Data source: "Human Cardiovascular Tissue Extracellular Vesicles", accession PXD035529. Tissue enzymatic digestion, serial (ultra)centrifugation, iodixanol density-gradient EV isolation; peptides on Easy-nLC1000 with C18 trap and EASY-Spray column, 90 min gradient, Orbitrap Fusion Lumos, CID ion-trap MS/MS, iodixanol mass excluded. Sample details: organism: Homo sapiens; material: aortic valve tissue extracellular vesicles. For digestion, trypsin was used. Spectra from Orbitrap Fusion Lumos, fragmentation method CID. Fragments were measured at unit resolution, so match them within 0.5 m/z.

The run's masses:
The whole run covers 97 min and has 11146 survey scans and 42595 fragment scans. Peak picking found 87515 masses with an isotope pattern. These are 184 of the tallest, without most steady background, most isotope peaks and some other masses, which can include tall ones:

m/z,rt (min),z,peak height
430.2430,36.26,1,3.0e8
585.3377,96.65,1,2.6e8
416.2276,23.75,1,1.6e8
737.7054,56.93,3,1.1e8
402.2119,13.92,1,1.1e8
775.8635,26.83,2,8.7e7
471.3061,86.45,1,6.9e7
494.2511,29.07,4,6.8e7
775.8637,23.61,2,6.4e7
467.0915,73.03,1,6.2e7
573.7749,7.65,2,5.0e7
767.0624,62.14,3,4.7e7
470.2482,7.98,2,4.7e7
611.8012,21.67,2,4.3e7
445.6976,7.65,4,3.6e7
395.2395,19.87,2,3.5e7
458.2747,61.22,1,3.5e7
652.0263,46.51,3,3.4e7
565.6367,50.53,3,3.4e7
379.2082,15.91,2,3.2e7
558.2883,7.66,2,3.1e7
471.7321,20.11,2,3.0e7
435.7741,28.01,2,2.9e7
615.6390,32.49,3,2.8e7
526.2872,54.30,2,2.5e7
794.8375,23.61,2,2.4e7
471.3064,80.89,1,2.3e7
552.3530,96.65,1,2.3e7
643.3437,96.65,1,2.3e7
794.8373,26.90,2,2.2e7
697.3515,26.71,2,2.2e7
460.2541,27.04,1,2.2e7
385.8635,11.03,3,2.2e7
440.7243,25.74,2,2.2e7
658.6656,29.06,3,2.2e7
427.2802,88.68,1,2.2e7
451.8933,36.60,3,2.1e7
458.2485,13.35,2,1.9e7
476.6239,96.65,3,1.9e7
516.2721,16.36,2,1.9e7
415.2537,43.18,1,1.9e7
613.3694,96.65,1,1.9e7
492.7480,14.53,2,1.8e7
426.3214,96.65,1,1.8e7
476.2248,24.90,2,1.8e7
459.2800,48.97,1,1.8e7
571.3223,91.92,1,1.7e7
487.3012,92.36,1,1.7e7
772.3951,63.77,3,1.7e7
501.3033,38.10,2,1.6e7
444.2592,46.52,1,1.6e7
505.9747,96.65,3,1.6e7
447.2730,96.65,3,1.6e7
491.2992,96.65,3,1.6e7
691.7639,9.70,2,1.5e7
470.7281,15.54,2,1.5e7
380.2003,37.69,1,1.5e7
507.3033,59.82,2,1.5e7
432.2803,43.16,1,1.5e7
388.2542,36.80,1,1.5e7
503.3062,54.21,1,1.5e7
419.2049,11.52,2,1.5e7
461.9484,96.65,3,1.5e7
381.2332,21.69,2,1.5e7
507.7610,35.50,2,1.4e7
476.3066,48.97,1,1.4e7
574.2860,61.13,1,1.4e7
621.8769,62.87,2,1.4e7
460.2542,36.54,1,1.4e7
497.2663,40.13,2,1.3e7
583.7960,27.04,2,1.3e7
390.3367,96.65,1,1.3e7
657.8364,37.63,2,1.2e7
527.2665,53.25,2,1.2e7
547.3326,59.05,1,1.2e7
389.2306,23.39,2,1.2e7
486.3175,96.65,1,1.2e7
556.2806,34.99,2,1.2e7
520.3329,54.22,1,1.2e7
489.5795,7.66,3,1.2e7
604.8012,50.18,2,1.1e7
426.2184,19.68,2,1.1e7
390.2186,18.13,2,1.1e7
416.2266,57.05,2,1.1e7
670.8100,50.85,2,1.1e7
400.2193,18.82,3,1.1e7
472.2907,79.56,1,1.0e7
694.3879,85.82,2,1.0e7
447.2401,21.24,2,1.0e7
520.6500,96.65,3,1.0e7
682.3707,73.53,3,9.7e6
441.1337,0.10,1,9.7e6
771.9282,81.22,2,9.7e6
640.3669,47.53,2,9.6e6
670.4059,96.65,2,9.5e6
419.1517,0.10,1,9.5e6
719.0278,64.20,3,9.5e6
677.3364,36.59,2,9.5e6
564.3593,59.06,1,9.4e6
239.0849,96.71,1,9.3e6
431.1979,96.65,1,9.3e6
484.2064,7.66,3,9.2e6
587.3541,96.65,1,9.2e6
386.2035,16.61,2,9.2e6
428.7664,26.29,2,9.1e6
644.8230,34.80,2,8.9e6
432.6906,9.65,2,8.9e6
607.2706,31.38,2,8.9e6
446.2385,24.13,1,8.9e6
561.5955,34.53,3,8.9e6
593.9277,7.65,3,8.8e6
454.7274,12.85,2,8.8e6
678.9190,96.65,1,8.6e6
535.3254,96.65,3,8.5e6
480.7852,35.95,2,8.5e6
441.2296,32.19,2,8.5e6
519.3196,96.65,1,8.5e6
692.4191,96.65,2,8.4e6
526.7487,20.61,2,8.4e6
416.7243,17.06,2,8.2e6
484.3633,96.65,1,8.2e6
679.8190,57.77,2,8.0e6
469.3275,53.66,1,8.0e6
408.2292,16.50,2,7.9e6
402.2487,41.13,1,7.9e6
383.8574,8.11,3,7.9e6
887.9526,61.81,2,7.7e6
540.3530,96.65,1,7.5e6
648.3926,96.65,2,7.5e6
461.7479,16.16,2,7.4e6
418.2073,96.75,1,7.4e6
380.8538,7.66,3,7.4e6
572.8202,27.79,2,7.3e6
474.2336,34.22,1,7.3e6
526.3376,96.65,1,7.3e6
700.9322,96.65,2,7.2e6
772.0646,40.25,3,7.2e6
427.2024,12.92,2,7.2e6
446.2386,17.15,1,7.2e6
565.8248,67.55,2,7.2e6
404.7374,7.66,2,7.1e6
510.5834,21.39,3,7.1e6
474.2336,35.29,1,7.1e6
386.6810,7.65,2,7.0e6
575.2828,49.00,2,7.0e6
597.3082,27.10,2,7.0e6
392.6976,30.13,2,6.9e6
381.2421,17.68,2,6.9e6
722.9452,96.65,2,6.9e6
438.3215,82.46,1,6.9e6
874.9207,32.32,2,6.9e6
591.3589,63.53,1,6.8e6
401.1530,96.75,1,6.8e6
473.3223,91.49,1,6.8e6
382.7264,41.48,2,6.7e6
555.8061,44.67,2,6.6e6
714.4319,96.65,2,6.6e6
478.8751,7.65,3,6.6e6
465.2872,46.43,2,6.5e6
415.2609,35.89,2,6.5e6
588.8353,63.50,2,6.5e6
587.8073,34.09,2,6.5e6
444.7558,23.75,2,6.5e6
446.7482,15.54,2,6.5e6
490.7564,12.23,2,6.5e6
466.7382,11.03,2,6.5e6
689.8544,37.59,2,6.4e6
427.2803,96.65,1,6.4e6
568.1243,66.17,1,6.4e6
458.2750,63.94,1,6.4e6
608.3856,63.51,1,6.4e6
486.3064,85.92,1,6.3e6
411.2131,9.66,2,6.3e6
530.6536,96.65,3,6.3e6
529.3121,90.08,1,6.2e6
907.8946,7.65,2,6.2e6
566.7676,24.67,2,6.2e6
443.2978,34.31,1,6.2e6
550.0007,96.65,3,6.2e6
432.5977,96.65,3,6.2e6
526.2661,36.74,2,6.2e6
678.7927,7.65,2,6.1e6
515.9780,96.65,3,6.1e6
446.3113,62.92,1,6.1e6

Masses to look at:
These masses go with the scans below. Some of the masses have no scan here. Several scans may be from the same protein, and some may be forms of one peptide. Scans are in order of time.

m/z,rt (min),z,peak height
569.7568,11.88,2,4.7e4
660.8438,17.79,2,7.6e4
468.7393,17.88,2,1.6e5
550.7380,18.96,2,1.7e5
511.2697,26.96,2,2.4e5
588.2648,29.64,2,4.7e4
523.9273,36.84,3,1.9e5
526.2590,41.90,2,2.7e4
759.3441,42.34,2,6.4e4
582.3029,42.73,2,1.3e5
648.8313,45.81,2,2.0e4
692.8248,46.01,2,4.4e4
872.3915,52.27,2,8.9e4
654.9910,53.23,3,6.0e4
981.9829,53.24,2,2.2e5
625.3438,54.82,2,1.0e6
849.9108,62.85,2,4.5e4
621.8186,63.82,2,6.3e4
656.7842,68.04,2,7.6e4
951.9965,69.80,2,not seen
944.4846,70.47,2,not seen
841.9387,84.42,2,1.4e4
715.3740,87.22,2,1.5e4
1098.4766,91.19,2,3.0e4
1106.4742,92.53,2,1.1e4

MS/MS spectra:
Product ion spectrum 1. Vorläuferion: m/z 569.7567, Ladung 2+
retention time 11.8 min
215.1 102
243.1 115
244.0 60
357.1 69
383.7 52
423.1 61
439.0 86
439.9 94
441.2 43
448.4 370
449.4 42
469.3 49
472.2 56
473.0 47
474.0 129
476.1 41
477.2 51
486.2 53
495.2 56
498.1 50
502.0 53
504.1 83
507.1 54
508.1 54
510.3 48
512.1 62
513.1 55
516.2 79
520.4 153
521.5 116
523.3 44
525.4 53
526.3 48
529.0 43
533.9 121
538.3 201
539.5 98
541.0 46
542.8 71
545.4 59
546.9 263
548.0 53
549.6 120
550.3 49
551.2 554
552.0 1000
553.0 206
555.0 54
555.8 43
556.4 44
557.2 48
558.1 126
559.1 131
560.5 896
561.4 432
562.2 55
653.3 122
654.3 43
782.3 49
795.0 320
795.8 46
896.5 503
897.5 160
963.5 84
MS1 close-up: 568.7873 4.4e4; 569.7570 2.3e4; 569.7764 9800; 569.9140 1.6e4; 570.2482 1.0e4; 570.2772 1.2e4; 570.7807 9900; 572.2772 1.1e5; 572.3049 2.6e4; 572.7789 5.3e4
Match: IENESDM(+31.99)IR
Confidence: highly likely, 85%
Runners-up: another sequence or form, less likely, 15%
Protein: Syntaxin-binding protein 3 (STXBP3, O00186)
Fragment assignments: 560.5 [p-H2O++], 896.5 [y7], 897.5 [y7 13C], 653.3 [y5], 243.1 [b2], 215.1 [a2], 357.1 [b3], 486.2 [b4], 782.3 [y6], 654.3 [y5 13C]

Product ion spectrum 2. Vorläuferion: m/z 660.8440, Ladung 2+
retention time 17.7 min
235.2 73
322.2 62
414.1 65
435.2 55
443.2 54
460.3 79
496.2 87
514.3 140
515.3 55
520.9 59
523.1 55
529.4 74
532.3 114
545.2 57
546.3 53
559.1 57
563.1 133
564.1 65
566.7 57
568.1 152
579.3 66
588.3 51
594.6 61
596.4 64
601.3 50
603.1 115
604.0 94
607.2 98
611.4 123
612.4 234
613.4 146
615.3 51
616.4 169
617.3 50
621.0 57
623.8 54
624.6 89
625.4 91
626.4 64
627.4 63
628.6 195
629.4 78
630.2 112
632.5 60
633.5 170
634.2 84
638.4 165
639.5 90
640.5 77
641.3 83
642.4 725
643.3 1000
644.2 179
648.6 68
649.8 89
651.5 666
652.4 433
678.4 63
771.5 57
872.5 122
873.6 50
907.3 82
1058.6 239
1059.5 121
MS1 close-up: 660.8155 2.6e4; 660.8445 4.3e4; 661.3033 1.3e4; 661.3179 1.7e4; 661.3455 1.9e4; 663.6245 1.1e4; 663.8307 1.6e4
Match: YVGETQPTGQIK
Confidence: almost certain, 99%
Protein: Deoxynucleoside triphosphate triphosphohydrolase SAMHD1 (SAMHD1, Q9Y3Z3)
Fragment assignments: 643.3 [y6], 651.5 [p-H2O++], 1058.6 [y10], 644.2 [y6 13C], 872.5 [y8], 1059.5 [y10 13C], 532.3 [b5-H2O], 625.4 [y6-H2O], 529.4 [y5-NH3], 235.2 [a2], 579.3 [y11++], 678.4 [b6], 322.2 [y6++], 771.5 [y7], 873.6 [y8 13C]

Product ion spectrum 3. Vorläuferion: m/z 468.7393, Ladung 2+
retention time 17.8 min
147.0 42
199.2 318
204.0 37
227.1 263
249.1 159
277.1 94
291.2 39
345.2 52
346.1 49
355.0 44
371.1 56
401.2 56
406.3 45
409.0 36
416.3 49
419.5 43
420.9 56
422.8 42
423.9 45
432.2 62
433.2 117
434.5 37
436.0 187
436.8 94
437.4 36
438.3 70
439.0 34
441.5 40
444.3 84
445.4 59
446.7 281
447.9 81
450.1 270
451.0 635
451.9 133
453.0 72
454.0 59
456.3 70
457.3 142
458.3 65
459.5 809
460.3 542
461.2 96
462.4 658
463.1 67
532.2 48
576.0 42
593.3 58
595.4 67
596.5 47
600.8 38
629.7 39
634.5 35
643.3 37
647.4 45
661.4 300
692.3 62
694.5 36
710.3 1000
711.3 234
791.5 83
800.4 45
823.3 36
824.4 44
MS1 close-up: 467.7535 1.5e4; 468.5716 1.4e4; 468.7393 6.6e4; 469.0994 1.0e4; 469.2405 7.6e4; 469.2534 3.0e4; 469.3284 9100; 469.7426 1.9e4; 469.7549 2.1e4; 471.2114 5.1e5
Match: LIDEM(+31.99)VGK
Confidence: highly likely, 90%
Protein: Protein XRP2 (RP2, O75695)
Fragment assignments: 710.3 [y6], 459.5 [p-H2O++], 199.2 [a2], 227.1 [b2], 711.3 [y6 13C], 692.3 [y6-H2O], 147.0 [y1], 204.0 [y2], 823.3 [y7]

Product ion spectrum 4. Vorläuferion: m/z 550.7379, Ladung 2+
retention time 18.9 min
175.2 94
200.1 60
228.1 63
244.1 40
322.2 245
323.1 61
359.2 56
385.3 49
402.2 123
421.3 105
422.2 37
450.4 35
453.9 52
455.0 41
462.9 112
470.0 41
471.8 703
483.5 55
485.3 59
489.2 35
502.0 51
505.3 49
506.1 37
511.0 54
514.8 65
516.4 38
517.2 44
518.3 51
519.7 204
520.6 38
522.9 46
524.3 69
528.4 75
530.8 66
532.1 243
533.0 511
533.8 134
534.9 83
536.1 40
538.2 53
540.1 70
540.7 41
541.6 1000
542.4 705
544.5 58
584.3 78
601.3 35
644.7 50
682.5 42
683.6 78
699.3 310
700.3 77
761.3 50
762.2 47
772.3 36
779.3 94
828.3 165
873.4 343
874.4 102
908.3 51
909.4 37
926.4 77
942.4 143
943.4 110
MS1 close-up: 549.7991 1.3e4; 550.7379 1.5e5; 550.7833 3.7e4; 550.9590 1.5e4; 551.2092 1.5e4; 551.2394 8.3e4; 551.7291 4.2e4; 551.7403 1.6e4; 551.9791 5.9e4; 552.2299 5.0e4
Match: GTNEDM(+31.99)VFR
Confidence: highly likely, 90%
Protein: EGF-like repeat and discoidin I-like domain-containing protein 3 (EDIL3, O43854)
Fragment assignments: 541.6 [p-H2O++], 471.8 [y7++], 699.3 [y5], 322.2 [y2], 828.3 [y6], 942.4 [y7], 402.2 [b4], 462.9 [y7-H2O++], 943.4 [y7 13C], 421.3 [y3], 779.3 [b7], 175.2 [y1], 584.3 [y4], 700.3 [y5 13C], 926.4 [b8], 908.3 [b8-H2O], 761.3 [b7-H2O], 517.2 [b5], 422.2 [y3 13C], 489.2 [a5]

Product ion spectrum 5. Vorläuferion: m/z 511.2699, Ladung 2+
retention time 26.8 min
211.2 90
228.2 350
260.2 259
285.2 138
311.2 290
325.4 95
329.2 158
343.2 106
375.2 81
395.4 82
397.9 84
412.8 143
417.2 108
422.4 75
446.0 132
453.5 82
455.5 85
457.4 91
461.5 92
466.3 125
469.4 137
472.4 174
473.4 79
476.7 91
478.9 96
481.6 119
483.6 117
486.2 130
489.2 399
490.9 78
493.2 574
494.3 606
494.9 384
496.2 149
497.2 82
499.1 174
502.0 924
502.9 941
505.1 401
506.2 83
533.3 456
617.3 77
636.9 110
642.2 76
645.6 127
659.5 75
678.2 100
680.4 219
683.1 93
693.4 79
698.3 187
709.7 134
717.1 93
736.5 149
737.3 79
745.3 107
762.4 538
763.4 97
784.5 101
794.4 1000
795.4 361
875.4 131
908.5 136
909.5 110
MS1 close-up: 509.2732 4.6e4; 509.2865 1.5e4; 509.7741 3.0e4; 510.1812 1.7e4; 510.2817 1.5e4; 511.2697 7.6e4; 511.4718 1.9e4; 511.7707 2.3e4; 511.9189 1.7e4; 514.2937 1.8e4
Match: INNFSADIK
Confidence: almost certain, 99%
Protein: Plastin-3 (PLS3, P13797)
Fragment assignments: 794.4 [y7], 502.0 [p-H2O++], 762.4 [b7], 533.3 [y5], 489.2 [b4], 795.4 [y7 13C], 228.2 [b2], 260.2 [y2], 680.4 [y6], 908.5 [y8], 875.4 [b8], 763.4 [b7 13C], 211.2 [b2-NH3], 397.9 [y7++], 375.2 [y3]

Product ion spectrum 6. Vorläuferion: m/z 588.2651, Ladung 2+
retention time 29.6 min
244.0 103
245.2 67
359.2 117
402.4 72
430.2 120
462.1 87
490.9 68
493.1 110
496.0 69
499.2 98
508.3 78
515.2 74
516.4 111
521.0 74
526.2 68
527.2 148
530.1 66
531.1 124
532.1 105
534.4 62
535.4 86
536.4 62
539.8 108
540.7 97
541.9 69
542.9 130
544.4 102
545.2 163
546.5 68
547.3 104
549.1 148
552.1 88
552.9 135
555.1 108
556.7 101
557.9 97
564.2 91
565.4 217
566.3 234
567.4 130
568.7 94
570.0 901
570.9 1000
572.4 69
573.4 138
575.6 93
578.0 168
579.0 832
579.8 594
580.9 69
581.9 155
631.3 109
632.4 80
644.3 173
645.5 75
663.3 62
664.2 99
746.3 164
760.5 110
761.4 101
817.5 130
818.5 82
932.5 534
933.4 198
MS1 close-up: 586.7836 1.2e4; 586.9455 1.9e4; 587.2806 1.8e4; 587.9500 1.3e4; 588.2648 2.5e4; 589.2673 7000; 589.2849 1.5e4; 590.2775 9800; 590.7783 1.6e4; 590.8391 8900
Match: SGVDADSSYFK
Confidence: almost certain, 99%
Protein: Dehydrogenase/reductase SDR family member 7 (DHRS7, Q9Y394)
Fragment assignments: 579.0 [p-H2O++], 932.5 [y8], 933.4 [y8 13C], 746.3 [y6], 545.2 [b6], 527.2 [b6-H2O or y4-NH3], 430.2 [b5], 359.2 [b4], 516.4 [y9++], 631.3 [y5], 244.0 [b3], 544.4 [y4], 526.2 [y4-H2O]

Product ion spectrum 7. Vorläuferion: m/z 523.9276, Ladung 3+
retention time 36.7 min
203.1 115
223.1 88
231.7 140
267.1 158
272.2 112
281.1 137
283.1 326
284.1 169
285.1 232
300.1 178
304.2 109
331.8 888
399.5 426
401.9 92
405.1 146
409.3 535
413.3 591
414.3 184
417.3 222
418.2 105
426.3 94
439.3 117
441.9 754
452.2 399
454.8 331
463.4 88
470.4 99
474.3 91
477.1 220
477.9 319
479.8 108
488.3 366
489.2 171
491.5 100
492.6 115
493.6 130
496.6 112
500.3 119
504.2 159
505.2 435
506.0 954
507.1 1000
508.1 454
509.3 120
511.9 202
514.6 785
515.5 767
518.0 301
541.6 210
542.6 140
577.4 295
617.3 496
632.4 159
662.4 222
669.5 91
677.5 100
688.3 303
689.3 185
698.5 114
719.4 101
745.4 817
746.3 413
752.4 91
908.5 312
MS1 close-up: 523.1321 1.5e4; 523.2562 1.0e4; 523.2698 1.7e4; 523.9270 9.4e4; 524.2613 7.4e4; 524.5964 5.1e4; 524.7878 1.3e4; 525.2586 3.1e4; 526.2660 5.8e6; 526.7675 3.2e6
Match: WDKMTM(+31.99)KELIDK
Confidence: about even, 40%
Runners-up: another sequence or form, about even, 60%
Protein: Amine oxidase [flavin-containing] A (MAOA, P21397), if the peptide is right
Fragment assignments: 331.8 [b5++], 745.4 [y6], 413.3 [b6++], 617.3 [y5], 505.2 [y8++], 399.5 [b9+++], 746.3 [y6 13C], 488.3 [y4], 454.8 [y7++], 908.5 [y7], 518.0 [p-H2O+++], 662.4 [b5], 477.1 [b7++], 541.6 [b8++]

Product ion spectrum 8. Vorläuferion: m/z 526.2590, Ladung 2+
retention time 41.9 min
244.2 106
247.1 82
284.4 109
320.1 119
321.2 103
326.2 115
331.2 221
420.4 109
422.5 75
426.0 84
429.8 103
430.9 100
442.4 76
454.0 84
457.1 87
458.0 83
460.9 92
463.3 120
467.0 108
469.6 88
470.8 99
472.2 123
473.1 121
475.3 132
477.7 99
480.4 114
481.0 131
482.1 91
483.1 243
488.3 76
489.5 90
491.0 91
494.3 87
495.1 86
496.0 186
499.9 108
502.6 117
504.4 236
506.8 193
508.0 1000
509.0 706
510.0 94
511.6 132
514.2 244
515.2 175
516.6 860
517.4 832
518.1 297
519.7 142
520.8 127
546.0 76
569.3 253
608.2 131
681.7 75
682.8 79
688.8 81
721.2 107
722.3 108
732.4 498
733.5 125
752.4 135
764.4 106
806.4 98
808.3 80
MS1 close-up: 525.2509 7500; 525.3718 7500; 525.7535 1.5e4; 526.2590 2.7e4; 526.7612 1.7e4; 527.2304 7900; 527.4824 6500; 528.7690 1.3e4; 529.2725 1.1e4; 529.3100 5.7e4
Match: TW(+31.99)YPEVPK
Confidence: highly likely, 90%
Protein: C4b-binding protein alpha chain (C4BPA, P04003)
Fragment assignments: 732.4 [y6], 569.3 [y5], 483.1 [b3], 733.5 [y6 13C], 472.2 [y4], 320.1 [b2], 244.2 [y2], 808.3 [b6]

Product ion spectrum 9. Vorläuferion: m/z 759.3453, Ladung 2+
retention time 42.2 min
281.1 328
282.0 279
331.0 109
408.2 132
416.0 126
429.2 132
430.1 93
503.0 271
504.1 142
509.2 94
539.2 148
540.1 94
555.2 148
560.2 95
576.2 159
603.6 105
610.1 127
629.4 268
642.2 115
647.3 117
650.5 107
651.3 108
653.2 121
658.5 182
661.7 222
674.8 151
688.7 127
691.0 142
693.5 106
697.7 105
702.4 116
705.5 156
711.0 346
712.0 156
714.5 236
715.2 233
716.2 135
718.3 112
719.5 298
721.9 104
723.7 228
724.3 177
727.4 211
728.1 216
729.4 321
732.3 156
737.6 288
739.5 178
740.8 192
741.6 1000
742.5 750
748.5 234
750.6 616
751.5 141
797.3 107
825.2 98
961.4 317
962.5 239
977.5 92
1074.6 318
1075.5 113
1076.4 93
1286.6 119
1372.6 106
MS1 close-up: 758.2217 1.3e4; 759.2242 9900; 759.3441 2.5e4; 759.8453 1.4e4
Match: SDQLLDM(+31.99)SSTFNK
Confidence: less likely, 30%
Runners-up: another sequence or form, more likely than not, 70%
Protein: Vesicle-associated membrane protein 5 (VAMP5, O95183), if the peptide is right
Fragment assignments: 750.6 [p-H2O++], 1074.6 [y9], 961.4 [y8], 962.5 [y8 13C], 658.5 [y11++], 539.2 [b5-H2O], 408.2 [y3], 1075.5 [y9 13C], 331.0 [b3], 509.2 [y4]

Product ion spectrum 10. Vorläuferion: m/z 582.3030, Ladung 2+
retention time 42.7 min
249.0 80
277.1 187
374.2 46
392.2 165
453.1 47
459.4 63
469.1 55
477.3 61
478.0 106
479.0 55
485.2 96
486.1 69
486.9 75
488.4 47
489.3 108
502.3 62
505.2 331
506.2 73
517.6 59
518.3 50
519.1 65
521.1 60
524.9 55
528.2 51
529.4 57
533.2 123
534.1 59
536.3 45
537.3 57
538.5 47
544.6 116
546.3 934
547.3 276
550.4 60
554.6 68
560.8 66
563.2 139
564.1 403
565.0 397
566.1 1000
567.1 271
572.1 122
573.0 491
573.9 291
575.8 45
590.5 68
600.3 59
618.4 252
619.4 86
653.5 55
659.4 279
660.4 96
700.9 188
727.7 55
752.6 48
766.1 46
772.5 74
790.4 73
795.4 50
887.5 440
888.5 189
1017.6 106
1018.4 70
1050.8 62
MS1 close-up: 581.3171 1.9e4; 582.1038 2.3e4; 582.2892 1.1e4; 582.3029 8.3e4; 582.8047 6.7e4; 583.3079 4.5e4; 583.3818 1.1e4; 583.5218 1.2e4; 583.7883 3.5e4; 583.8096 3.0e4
Match: IM(+31.99)DLLGDQVK
Confidence: highly likely, 85%
Runners-up: another sequence or form, less likely, 15%
Protein: Amine oxidase [flavin-containing] A (MAOA, P21397)
Fragment assignments: 546.3 [y5], 573.0 [p-H2O++], 887.5 [y8], 505.2 [b4], 659.4 [y6], 547.3 [y5 13C], 618.4 [b5], 888.5 [y8 13C], 277.1 [b2], 392.2 [b3], 489.3 [y4], 1017.6 [b9], 660.4 [y6 13C], 619.4 [b5 13C], 249.0 [a2], 772.5 [y7], 506.2 [b4 13C], 790.4 [b7], 1018.4 [b9 13C], 477.3 [a4], 600.3 [b5-H2O], 528.2 [y5-H2O]

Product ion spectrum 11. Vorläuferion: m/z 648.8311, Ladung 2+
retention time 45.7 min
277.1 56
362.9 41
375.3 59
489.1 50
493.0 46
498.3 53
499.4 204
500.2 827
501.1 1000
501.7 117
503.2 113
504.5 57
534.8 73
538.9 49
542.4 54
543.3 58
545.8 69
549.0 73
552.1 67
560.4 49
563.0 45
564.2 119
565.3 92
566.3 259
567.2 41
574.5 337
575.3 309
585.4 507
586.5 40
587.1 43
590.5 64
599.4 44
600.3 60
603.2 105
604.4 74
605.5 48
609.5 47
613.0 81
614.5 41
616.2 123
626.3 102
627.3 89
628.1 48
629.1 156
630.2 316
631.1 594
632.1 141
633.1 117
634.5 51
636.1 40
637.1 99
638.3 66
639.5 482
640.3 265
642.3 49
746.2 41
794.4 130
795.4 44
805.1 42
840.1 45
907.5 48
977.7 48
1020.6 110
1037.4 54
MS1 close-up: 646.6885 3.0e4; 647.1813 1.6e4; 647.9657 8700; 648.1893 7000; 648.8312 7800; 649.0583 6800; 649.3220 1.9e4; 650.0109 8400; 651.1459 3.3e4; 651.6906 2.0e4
Match: LM(+31.99)LISM(+15.99)ANDLK
Confidence: about even, 40%
Runners-up: another sequence or form, about even, 60%
Protein: Dehydrogenase/reductase SDR family member 7 (DHRS7, Q9Y394), if the peptide is right
Fragment assignments: 639.5 [p-H2O++], 794.4 [y7], 501.7 [y9-H2O++], 503.2 [b4], 1020.6 [y9], 375.3 [y3], 543.3 [y5-NH3], 277.1 [b2], 542.4 [y5-H2O], 1037.4 [b9], 489.1 [y4], 560.4 [y5], 907.5 [y8], 795.4 [y7 13C]

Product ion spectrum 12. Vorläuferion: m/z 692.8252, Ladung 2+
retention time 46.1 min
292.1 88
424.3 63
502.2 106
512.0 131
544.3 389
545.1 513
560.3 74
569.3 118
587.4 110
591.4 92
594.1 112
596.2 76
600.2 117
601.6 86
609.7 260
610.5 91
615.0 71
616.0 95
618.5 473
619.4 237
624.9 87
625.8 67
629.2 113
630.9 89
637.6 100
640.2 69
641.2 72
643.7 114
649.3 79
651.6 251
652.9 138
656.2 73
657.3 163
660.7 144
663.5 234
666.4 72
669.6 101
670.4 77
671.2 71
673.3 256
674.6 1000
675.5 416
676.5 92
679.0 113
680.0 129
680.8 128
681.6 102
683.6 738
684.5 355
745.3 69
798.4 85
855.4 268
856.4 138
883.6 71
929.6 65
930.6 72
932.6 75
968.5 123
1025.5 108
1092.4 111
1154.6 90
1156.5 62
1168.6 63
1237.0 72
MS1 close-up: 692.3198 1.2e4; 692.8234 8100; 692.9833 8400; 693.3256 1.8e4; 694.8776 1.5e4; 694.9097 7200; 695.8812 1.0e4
Match: TEEGLGFNIM(+31.99)GGK
Confidence: highly likely, 85%
Runners-up: another sequence or form, less likely, 15%
Protein: Protein lin-7 homolog C (LIN7C, Q9NUP9)
Fragment assignments: 683.6 [p-H2O++], 855.4 [y8], 651.6 [y6], 856.4 [y8 13C], 968.5 [y9], 569.3 [b6-H2O], 587.4 [b6], 1025.5 [y10], 502.2 [a5], 1154.6 [y11], 798.4 [y7], 424.3 [y4]

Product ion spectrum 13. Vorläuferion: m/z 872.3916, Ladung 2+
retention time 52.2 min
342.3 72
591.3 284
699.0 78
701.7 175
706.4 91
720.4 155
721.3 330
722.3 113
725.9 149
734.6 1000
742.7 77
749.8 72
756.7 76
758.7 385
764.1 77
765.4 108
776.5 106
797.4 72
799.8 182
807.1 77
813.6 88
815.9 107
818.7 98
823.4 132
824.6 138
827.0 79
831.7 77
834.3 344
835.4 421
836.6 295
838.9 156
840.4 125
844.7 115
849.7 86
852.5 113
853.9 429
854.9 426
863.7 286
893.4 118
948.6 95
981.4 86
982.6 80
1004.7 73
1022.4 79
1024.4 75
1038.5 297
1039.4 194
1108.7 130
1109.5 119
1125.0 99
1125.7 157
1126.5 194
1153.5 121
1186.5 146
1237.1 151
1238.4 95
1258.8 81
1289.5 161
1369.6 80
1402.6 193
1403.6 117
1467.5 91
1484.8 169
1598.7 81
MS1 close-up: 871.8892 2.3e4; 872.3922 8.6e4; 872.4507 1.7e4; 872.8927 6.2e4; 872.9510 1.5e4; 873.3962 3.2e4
Match: IDINM(+31.99)SGFNETDDLK
Confidence: highly likely, 90%
Protein: Plastin-3 (PLS3, P13797)
Fragment assignments: 758.7 [y13++], 834.3 [y7], 1038.5 [y9], 863.7 [p-H2O++], 591.3 [y5], 1039.4 [y9 13C], 1402.6 [y12], 1484.8 [b13], 1125.7 [y10], 720.4 [y6], 1153.5 [b10], 893.4 [b8-NH3], 1403.6 [y12 13C], 815.9 [y14++], 1467.5 [b13-NH3], 706.4 [b6], 981.4 [y8], 1369.6 [b12], 807.1 [y14-H2O++], 1024.4 [b9], 342.3 [b3]

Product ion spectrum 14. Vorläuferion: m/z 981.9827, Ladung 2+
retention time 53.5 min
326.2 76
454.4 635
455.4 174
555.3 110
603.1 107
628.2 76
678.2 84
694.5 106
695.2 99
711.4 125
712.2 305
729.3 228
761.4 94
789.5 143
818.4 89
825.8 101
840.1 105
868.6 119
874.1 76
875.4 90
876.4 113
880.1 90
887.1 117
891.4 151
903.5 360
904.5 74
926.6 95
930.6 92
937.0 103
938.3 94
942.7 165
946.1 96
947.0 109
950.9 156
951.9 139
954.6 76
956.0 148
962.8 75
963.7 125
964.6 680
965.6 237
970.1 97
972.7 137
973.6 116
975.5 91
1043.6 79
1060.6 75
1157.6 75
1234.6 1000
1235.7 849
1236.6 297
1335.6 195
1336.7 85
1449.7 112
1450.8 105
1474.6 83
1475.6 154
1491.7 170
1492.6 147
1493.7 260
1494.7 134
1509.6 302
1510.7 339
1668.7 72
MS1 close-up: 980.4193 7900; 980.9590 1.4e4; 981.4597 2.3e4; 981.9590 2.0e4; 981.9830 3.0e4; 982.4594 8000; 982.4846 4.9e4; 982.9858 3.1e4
Match: GNIDNNTPYANSFTPPIK
Confidence: highly likely, 90%
Protein: EGF-like repeat and discoidin I-like domain-containing protein 3 (EDIL3, O43854)
Fragment assignments: 1234.6 [y11], 1235.7 [y11 13C], 454.4 [y4], 903.5 [y8], 1510.7 [b14 13C], 712.2 [b7-NH3], 1509.6 [b14], 729.3 [b7], 1335.6 [y12], 455.4 [y4 13C], 1491.7 [b14-H2O], 789.5 [y7], 711.4 [b7-H2O], 1449.7 [y13], 555.3 [y5], 1450.8 [y13 13C], 840.1 [y15++], 1336.7 [y12 13C], 1043.6 [b10-NH3], 628.2 [b6], 1060.6 [b10], 1157.6 [b11-NH3], 904.5 [y8 13C]

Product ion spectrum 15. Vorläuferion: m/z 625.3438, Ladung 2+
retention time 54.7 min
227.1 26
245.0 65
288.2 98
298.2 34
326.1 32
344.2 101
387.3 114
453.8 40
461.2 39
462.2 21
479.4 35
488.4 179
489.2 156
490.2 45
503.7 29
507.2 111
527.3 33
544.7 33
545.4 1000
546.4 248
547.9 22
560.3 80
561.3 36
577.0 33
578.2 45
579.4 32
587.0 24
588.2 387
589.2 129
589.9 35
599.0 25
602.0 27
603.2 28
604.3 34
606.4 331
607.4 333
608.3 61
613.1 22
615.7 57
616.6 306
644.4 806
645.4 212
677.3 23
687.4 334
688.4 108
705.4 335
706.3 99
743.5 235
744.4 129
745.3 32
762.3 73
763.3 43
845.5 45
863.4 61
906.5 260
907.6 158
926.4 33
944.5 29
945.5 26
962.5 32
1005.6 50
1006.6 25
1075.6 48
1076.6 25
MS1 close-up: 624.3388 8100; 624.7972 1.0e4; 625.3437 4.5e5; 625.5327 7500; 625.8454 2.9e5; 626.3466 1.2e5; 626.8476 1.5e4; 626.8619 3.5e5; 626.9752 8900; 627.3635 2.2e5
Match: EDVYVVGTVLR
Confidence: almost certain, 99%
Protein: C4b-binding protein alpha chain (C4BPA, P04003)
Fragment assignments: 545.4 [y5], 644.4 [y6], 588.2 [b5-H2O], 705.4 [b6], 687.4 [b6-H2O], 606.4 [b5], 616.6 [p-H2O++], 906.5 [y8], 546.4 [y5 13C], 743.5 [y7], 645.4 [y6 13C], 488.4 [y4], 907.6 [y8 13C], 589.2 [b5-H2O 13C], 744.4 [y7 13C], 387.3 [y3], 507.2 [b4], 688.4 [b6-H2O 13C], 344.2 [b3], 706.3 [b6 13C], 288.2 [y2], 762.3 [b7], 245.0 [b2], 863.4 [b8], 1005.6 [y9], 1075.6 [b10], 845.5 [b8-H2O], 763.3 [b7 13C], 453.8 [y8++], 527.3 [y5-H2O], 326.1 [b3-H2O], 962.5 [b9], 944.5 [b9-H2O], 227.1 [b2-H2O], 1076.6 [b10 13C], 1006.6 [y9 13C]

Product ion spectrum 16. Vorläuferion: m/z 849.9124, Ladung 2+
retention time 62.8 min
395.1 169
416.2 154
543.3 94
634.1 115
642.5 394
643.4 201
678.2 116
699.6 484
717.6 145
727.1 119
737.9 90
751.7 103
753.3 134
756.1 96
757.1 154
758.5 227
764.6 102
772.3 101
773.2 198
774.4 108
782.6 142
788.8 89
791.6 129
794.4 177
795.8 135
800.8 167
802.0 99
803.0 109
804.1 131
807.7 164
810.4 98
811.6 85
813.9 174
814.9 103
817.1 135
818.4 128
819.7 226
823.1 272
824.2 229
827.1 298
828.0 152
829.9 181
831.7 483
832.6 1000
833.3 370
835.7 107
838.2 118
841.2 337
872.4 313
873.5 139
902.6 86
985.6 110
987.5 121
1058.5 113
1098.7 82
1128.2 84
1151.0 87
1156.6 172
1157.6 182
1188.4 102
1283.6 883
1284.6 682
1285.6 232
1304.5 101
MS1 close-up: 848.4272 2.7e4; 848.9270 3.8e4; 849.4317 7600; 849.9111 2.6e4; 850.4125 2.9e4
Match: STLNPQWNESFTFK
Confidence: almost certain, 99%
Protein: Protein kinase C alpha type (PRKCA, P17252)
Fragment assignments: 1283.6 [y10], 1284.6 [y10 13C], 699.6 [y11++], 642.5 [y10++], 841.2 [p-H2O++], 872.4 [y7], 758.5 [y6], 1157.6 [b10], 395.1 [y3], 416.2 [b4], 873.5 [y7 13C], 1058.5 [y8], 1304.5 [b11], 810.4 [b7-NH3], 756.1 [y12++]

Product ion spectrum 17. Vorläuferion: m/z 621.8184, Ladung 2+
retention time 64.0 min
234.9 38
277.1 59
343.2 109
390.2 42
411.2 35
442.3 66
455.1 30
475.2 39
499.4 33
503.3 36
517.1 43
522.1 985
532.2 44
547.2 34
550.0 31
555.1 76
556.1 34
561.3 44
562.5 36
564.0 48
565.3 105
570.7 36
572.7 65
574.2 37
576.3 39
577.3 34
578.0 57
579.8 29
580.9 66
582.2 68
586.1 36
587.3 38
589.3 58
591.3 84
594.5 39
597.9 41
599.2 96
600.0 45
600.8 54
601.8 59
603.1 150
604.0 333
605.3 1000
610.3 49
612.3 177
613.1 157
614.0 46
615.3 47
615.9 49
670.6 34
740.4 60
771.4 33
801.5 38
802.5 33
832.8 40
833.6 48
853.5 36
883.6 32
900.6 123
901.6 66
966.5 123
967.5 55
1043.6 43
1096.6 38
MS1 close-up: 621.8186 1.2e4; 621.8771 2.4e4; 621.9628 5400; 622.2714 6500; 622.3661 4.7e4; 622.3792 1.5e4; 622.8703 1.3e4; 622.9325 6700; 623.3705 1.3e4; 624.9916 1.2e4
Match: IM(+31.99)LLDEFTTK
Confidence: about even, 40%
Runners-up: another sequence or form, about even, 60%
Protein: Syntaxin-binding protein 3 (STXBP3, O00186), if the peptide is right
Fragment assignments: 966.5 [y8], 565.3 [y9++], 740.4 [y6], 277.1 [b2], 390.2 [b3], 1096.6 [b9], 853.5 [y7], 503.3 [b4]

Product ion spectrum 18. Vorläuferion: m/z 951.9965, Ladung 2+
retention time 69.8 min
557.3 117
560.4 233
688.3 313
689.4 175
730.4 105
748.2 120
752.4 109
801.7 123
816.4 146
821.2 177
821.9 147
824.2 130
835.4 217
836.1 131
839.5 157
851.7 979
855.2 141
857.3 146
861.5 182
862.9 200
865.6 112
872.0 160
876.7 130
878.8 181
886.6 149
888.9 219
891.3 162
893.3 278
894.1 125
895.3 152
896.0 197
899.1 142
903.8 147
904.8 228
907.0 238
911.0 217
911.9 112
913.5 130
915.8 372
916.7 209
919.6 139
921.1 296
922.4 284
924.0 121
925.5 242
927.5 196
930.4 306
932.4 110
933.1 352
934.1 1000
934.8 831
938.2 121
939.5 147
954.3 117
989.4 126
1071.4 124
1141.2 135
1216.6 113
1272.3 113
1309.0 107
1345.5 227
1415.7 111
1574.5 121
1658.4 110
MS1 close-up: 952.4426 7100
Match: ILLELDM(+31.99)QNIQDNLAK
Confidence: about even, 40%
Runners-up: LEGTSSIGPAGPARAEPHR, less likely, 15%; another sequence or form, about even, 45%
Protein: ATP-binding cassette sub-family A member 6 (ABCA6, Q8N139), if the peptide is right
Fragment assignments (first sequence): 915.8 [y8], 688.3 [y6], 560.4 [y5], 916.7 [y8 13C], 689.4 [y6 13C], 801.7 [y7]

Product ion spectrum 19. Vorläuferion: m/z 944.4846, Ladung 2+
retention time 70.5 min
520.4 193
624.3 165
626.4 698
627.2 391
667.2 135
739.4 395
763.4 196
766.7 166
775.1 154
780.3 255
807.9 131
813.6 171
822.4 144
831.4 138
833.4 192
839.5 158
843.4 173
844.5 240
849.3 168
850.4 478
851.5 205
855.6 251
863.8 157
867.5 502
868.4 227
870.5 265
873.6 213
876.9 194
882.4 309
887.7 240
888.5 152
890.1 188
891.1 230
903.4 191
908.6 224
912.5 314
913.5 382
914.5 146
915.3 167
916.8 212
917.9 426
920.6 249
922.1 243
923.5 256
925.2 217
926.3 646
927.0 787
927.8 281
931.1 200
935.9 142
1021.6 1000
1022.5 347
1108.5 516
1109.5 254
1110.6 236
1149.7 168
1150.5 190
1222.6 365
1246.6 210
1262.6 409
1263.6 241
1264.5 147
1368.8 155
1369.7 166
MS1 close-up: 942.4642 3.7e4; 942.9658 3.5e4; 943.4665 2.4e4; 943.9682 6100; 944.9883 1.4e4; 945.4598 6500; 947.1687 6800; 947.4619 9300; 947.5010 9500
Match: NELYFLSPGQLPQEPR
Confidence: almost certain, 99%
Protein: ATP-binding cassette sub-family A member 6 (ABCA6, Q8N139)
Fragment assignments: 1021.6 [y9], 626.4 [y5], 1108.5 [y10], 867.5 [y7 or b7], 850.4 [b7-NH3], 1262.6 [b11], 739.4 [y6], 1022.5 [y9 13C], 780.3 [b6], 1109.5 [y10 13C], 1263.6 [b11 13C], 887.7 [y15++], 851.5 [b7-NH3 13C], 763.4 [b6-NH3], 520.4 [b4], 1149.7 [b10], 1369.7 [y12 13C], 839.5 [a7], 1368.8 [y12], 667.2 [b5]

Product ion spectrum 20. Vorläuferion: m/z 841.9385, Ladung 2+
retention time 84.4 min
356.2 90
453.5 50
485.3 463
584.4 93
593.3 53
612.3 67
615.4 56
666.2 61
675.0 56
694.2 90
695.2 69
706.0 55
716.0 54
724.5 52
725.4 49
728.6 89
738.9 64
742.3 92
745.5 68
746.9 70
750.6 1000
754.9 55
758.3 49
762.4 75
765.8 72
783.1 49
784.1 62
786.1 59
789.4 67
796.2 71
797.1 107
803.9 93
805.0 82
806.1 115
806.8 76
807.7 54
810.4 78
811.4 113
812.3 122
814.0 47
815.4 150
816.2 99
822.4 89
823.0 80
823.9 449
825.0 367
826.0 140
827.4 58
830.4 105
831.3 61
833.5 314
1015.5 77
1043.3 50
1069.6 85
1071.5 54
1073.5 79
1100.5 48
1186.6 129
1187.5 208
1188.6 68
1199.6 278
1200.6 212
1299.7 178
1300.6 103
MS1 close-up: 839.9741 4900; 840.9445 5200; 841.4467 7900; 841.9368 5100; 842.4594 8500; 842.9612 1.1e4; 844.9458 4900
Match: VGNIIDTM(+31.99)ITDAFLK
Confidence: highly likely, 90%
Protein: Deoxynucleoside triphosphate triphosphohydrolase SAMHD1 (SAMHD1, Q9Y3Z3)
Fragment assignments: 1187.5 [b11-H2O], 1299.7 [y11], 1186.6 [y10], 1300.6 [y11 13C], 584.4 [a6], 694.2 [y6], 356.2 [a4], 1073.5 [b10-NH3], 612.3 [b6], 789.4 [y7-H2O], 1071.5 [y9], 593.3 [y5]

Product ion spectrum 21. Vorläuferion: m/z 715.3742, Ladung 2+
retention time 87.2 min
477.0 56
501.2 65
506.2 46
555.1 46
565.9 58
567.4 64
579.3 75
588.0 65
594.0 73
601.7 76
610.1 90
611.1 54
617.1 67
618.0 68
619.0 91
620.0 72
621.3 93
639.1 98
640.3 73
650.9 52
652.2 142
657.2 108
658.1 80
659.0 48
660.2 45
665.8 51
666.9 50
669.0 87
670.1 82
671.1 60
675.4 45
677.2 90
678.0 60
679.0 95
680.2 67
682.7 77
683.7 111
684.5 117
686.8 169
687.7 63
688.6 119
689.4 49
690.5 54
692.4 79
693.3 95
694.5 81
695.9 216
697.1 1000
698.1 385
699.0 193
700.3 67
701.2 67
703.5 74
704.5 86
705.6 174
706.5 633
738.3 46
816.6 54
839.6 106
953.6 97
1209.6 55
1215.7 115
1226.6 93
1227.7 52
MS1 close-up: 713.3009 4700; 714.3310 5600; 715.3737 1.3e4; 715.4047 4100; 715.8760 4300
Match: LTDFNFLM(+31.99)VLGK
Confidence: more likely than not, 75%
Runners-up: another sequence or form, less likely, 25%
Protein: Protein kinase C alpha type (PRKCA, P17252) (or a close relative), if the peptide is right
Fragment assignments: 706.5 [p-H2O++], 1215.7 [y10], 839.6 [y7], 953.6 [y8], 1226.6 [b10], 692.4 [y6], 579.3 [y5], 1209.6 [b10-NH3], 1227.7 [b10 13C], 738.3 [b6], 675.4 [y6-NH3]

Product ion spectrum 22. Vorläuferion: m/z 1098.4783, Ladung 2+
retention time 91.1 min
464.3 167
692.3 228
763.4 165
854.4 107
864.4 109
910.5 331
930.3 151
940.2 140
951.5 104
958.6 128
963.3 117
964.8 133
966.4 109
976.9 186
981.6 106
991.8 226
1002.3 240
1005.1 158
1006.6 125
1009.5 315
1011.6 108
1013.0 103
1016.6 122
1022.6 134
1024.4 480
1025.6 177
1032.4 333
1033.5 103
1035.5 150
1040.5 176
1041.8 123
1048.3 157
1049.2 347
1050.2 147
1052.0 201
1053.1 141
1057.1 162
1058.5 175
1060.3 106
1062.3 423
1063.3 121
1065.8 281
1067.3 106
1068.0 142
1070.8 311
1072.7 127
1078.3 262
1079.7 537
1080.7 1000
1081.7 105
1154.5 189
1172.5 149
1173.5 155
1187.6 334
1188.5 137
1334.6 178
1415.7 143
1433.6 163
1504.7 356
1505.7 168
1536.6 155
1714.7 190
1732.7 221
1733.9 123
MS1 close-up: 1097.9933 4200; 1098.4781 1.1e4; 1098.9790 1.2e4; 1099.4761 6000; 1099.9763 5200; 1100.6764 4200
Match: ETASGDVDSFYNFADIQM(+15.99)GI
Confidence: highly likely, 90%
Protein: Protein XRP2 (RP2, O75695)
Fragment assignments: 1024.4 [y9], 1504.7 [b14], 1187.6 [y10], 910.5 [y8], 1009.5 [b10], 692.3 [y6], 1714.7 [b16-H2O], 1154.5 [b11-H2O], 1334.6 [y11], 1025.6 [y9 13C], 1505.7 [b14 13C], 464.3 [y4], 763.4 [y7], 1433.6 [b13], 1536.6 [y13], 1172.5 [b11], 1188.5 [y10 13C]

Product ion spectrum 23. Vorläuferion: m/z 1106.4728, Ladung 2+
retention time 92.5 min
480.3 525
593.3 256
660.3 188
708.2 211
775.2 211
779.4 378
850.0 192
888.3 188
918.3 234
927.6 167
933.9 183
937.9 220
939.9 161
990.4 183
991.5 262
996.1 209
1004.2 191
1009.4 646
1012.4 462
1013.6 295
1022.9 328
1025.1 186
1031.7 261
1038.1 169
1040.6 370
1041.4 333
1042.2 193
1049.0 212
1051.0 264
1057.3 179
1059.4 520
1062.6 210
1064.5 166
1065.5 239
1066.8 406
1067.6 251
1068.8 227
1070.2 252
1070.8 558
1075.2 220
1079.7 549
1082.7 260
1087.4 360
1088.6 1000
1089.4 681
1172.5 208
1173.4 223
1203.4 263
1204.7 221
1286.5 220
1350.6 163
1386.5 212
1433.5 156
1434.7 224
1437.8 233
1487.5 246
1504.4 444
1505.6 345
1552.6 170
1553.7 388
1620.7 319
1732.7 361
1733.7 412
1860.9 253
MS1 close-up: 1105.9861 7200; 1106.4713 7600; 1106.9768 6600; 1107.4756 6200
Relative to scan 22, this peptide measures about 15.99 Da heavier. Recurring here: that scan's b10, b11, b13 and b14. Moved by the same mass: that scan's y4 to 480.3, y6 to 708.2, y7 to 779.4, y9 to 1040.6, y10 to 1203.4.
Match: ETASGDVDSFYNFADIQM(+31.99)GI
Confidence: highly likely, 90%
Protein: Protein XRP2 (RP2, O75695)
Fragment assignments: 1009.4 [b10], 480.3 [y4], 1504.4 [b14], 1733.7 [b16 13C], 779.4 [y7], 1040.6 [y9], 1732.7 [b16], 1203.4 [y10], 991.5 [b10-H2O], 593.3 [y5], 1860.9 [b17], 1487.5 [b14-NH3], 1437.8 [y12], 1286.5 [b12], 708.2 [y6], 775.2 [b8], 1172.5 [b11], 660.3 [b7], 1552.6 [y13], 1350.6 [y11], 1433.5 [b13]

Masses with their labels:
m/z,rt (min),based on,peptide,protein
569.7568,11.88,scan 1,IENESDM(+31.99)IR,STXBP3
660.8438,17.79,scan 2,YVGETQPTGQIK,SAMHD1
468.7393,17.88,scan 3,LIDEM(+31.99)VGK,RP2
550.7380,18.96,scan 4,GTNEDM(+31.99)VFR,EDIL3
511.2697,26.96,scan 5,INNFSADIK,PLS3
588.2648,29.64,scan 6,SGVDADSSYFK,DHRS7
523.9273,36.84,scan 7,WDKMTM(+31.99)KELIDK (only a guess),"MAOA, if the peptide is right"
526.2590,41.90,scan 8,TW(+31.99)YPEVPK,C4BPA
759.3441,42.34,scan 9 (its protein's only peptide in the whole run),SDQLLDM(+31.99)SSTFNK (only a guess),"VAMP5, if the peptide is right (rests on one peptide)"
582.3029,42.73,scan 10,IM(+31.99)DLLGDQVK,MAOA
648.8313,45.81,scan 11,LM(+31.99)LISM(+15.99)ANDLK (only a guess),"DHRS7, if the peptide is right"
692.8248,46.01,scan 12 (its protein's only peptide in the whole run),TEEGLGFNIM(+31.99)GGK,LIN7C (rests on one peptide)
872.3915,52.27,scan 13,IDINM(+31.99)SGFNETDDLK,PLS3
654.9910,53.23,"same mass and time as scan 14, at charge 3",GNIDNNTPYANSFTPPIK,EDIL3
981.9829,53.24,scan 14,GNIDNNTPYANSFTPPIK,EDIL3
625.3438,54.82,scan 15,EDVYVVGTVLR,C4BPA
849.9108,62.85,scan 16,STLNPQWNESFTFK,PRKCA
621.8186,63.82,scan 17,IM(+31.99)LLDEFTTK (only a guess),"STXBP3, if the peptide is right"
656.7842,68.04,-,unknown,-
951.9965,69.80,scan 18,ILLELDM(+31.99)QNIQDNLAK (only a guess),"ABCA6, if the peptide is right"
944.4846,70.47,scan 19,NELYFLSPGQLPQEPR,ABCA6
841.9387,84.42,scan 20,VGNIIDTM(+31.99)ITDAFLK,SAMHD1
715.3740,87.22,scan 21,LTDFNFLM(+31.99)VLGK (uncertain),"PRKCA (or a close relative), if the peptide is right"
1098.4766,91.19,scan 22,ETASGDVDSFYNFADIQM(+15.99)GI,RP2
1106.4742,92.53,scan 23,ETASGDVDSFYNFADIQM(+31.99)GI,RP2

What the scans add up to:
- Scans 2 and 20: 2 peptides of Deoxynucleoside triphosphate triphosphohydrolase SAMHD1 (SAMHD1, Q9Y3Z3). These scans cover residues 378-392 and 456-467 of its 626 residues.
- Scans 3, 22 and 23: 2 peptides of Protein XRP2 (RP2, O75695). These scans cover residues 253-260 and 331-350 of its 350 residues.
- Scans 4 and 14: 2 peptides of EGF-like repeat and discoidin I-like domain-containing protein 3 (EDIL3, O43854). These scans cover residues 264-290 of its 480 residues.
- Scans 5 and 13: 2 peptides of Plastin-3 (PLS3, P13797). These scans cover residues 289-297 and 321-335 of its 630 residues.
- Scans 8 and 15: 2 peptides of C4b-binding protein alpha chain (C4BPA, P04003). These scans cover residues 319-329 and 530-537 of its 597 residues.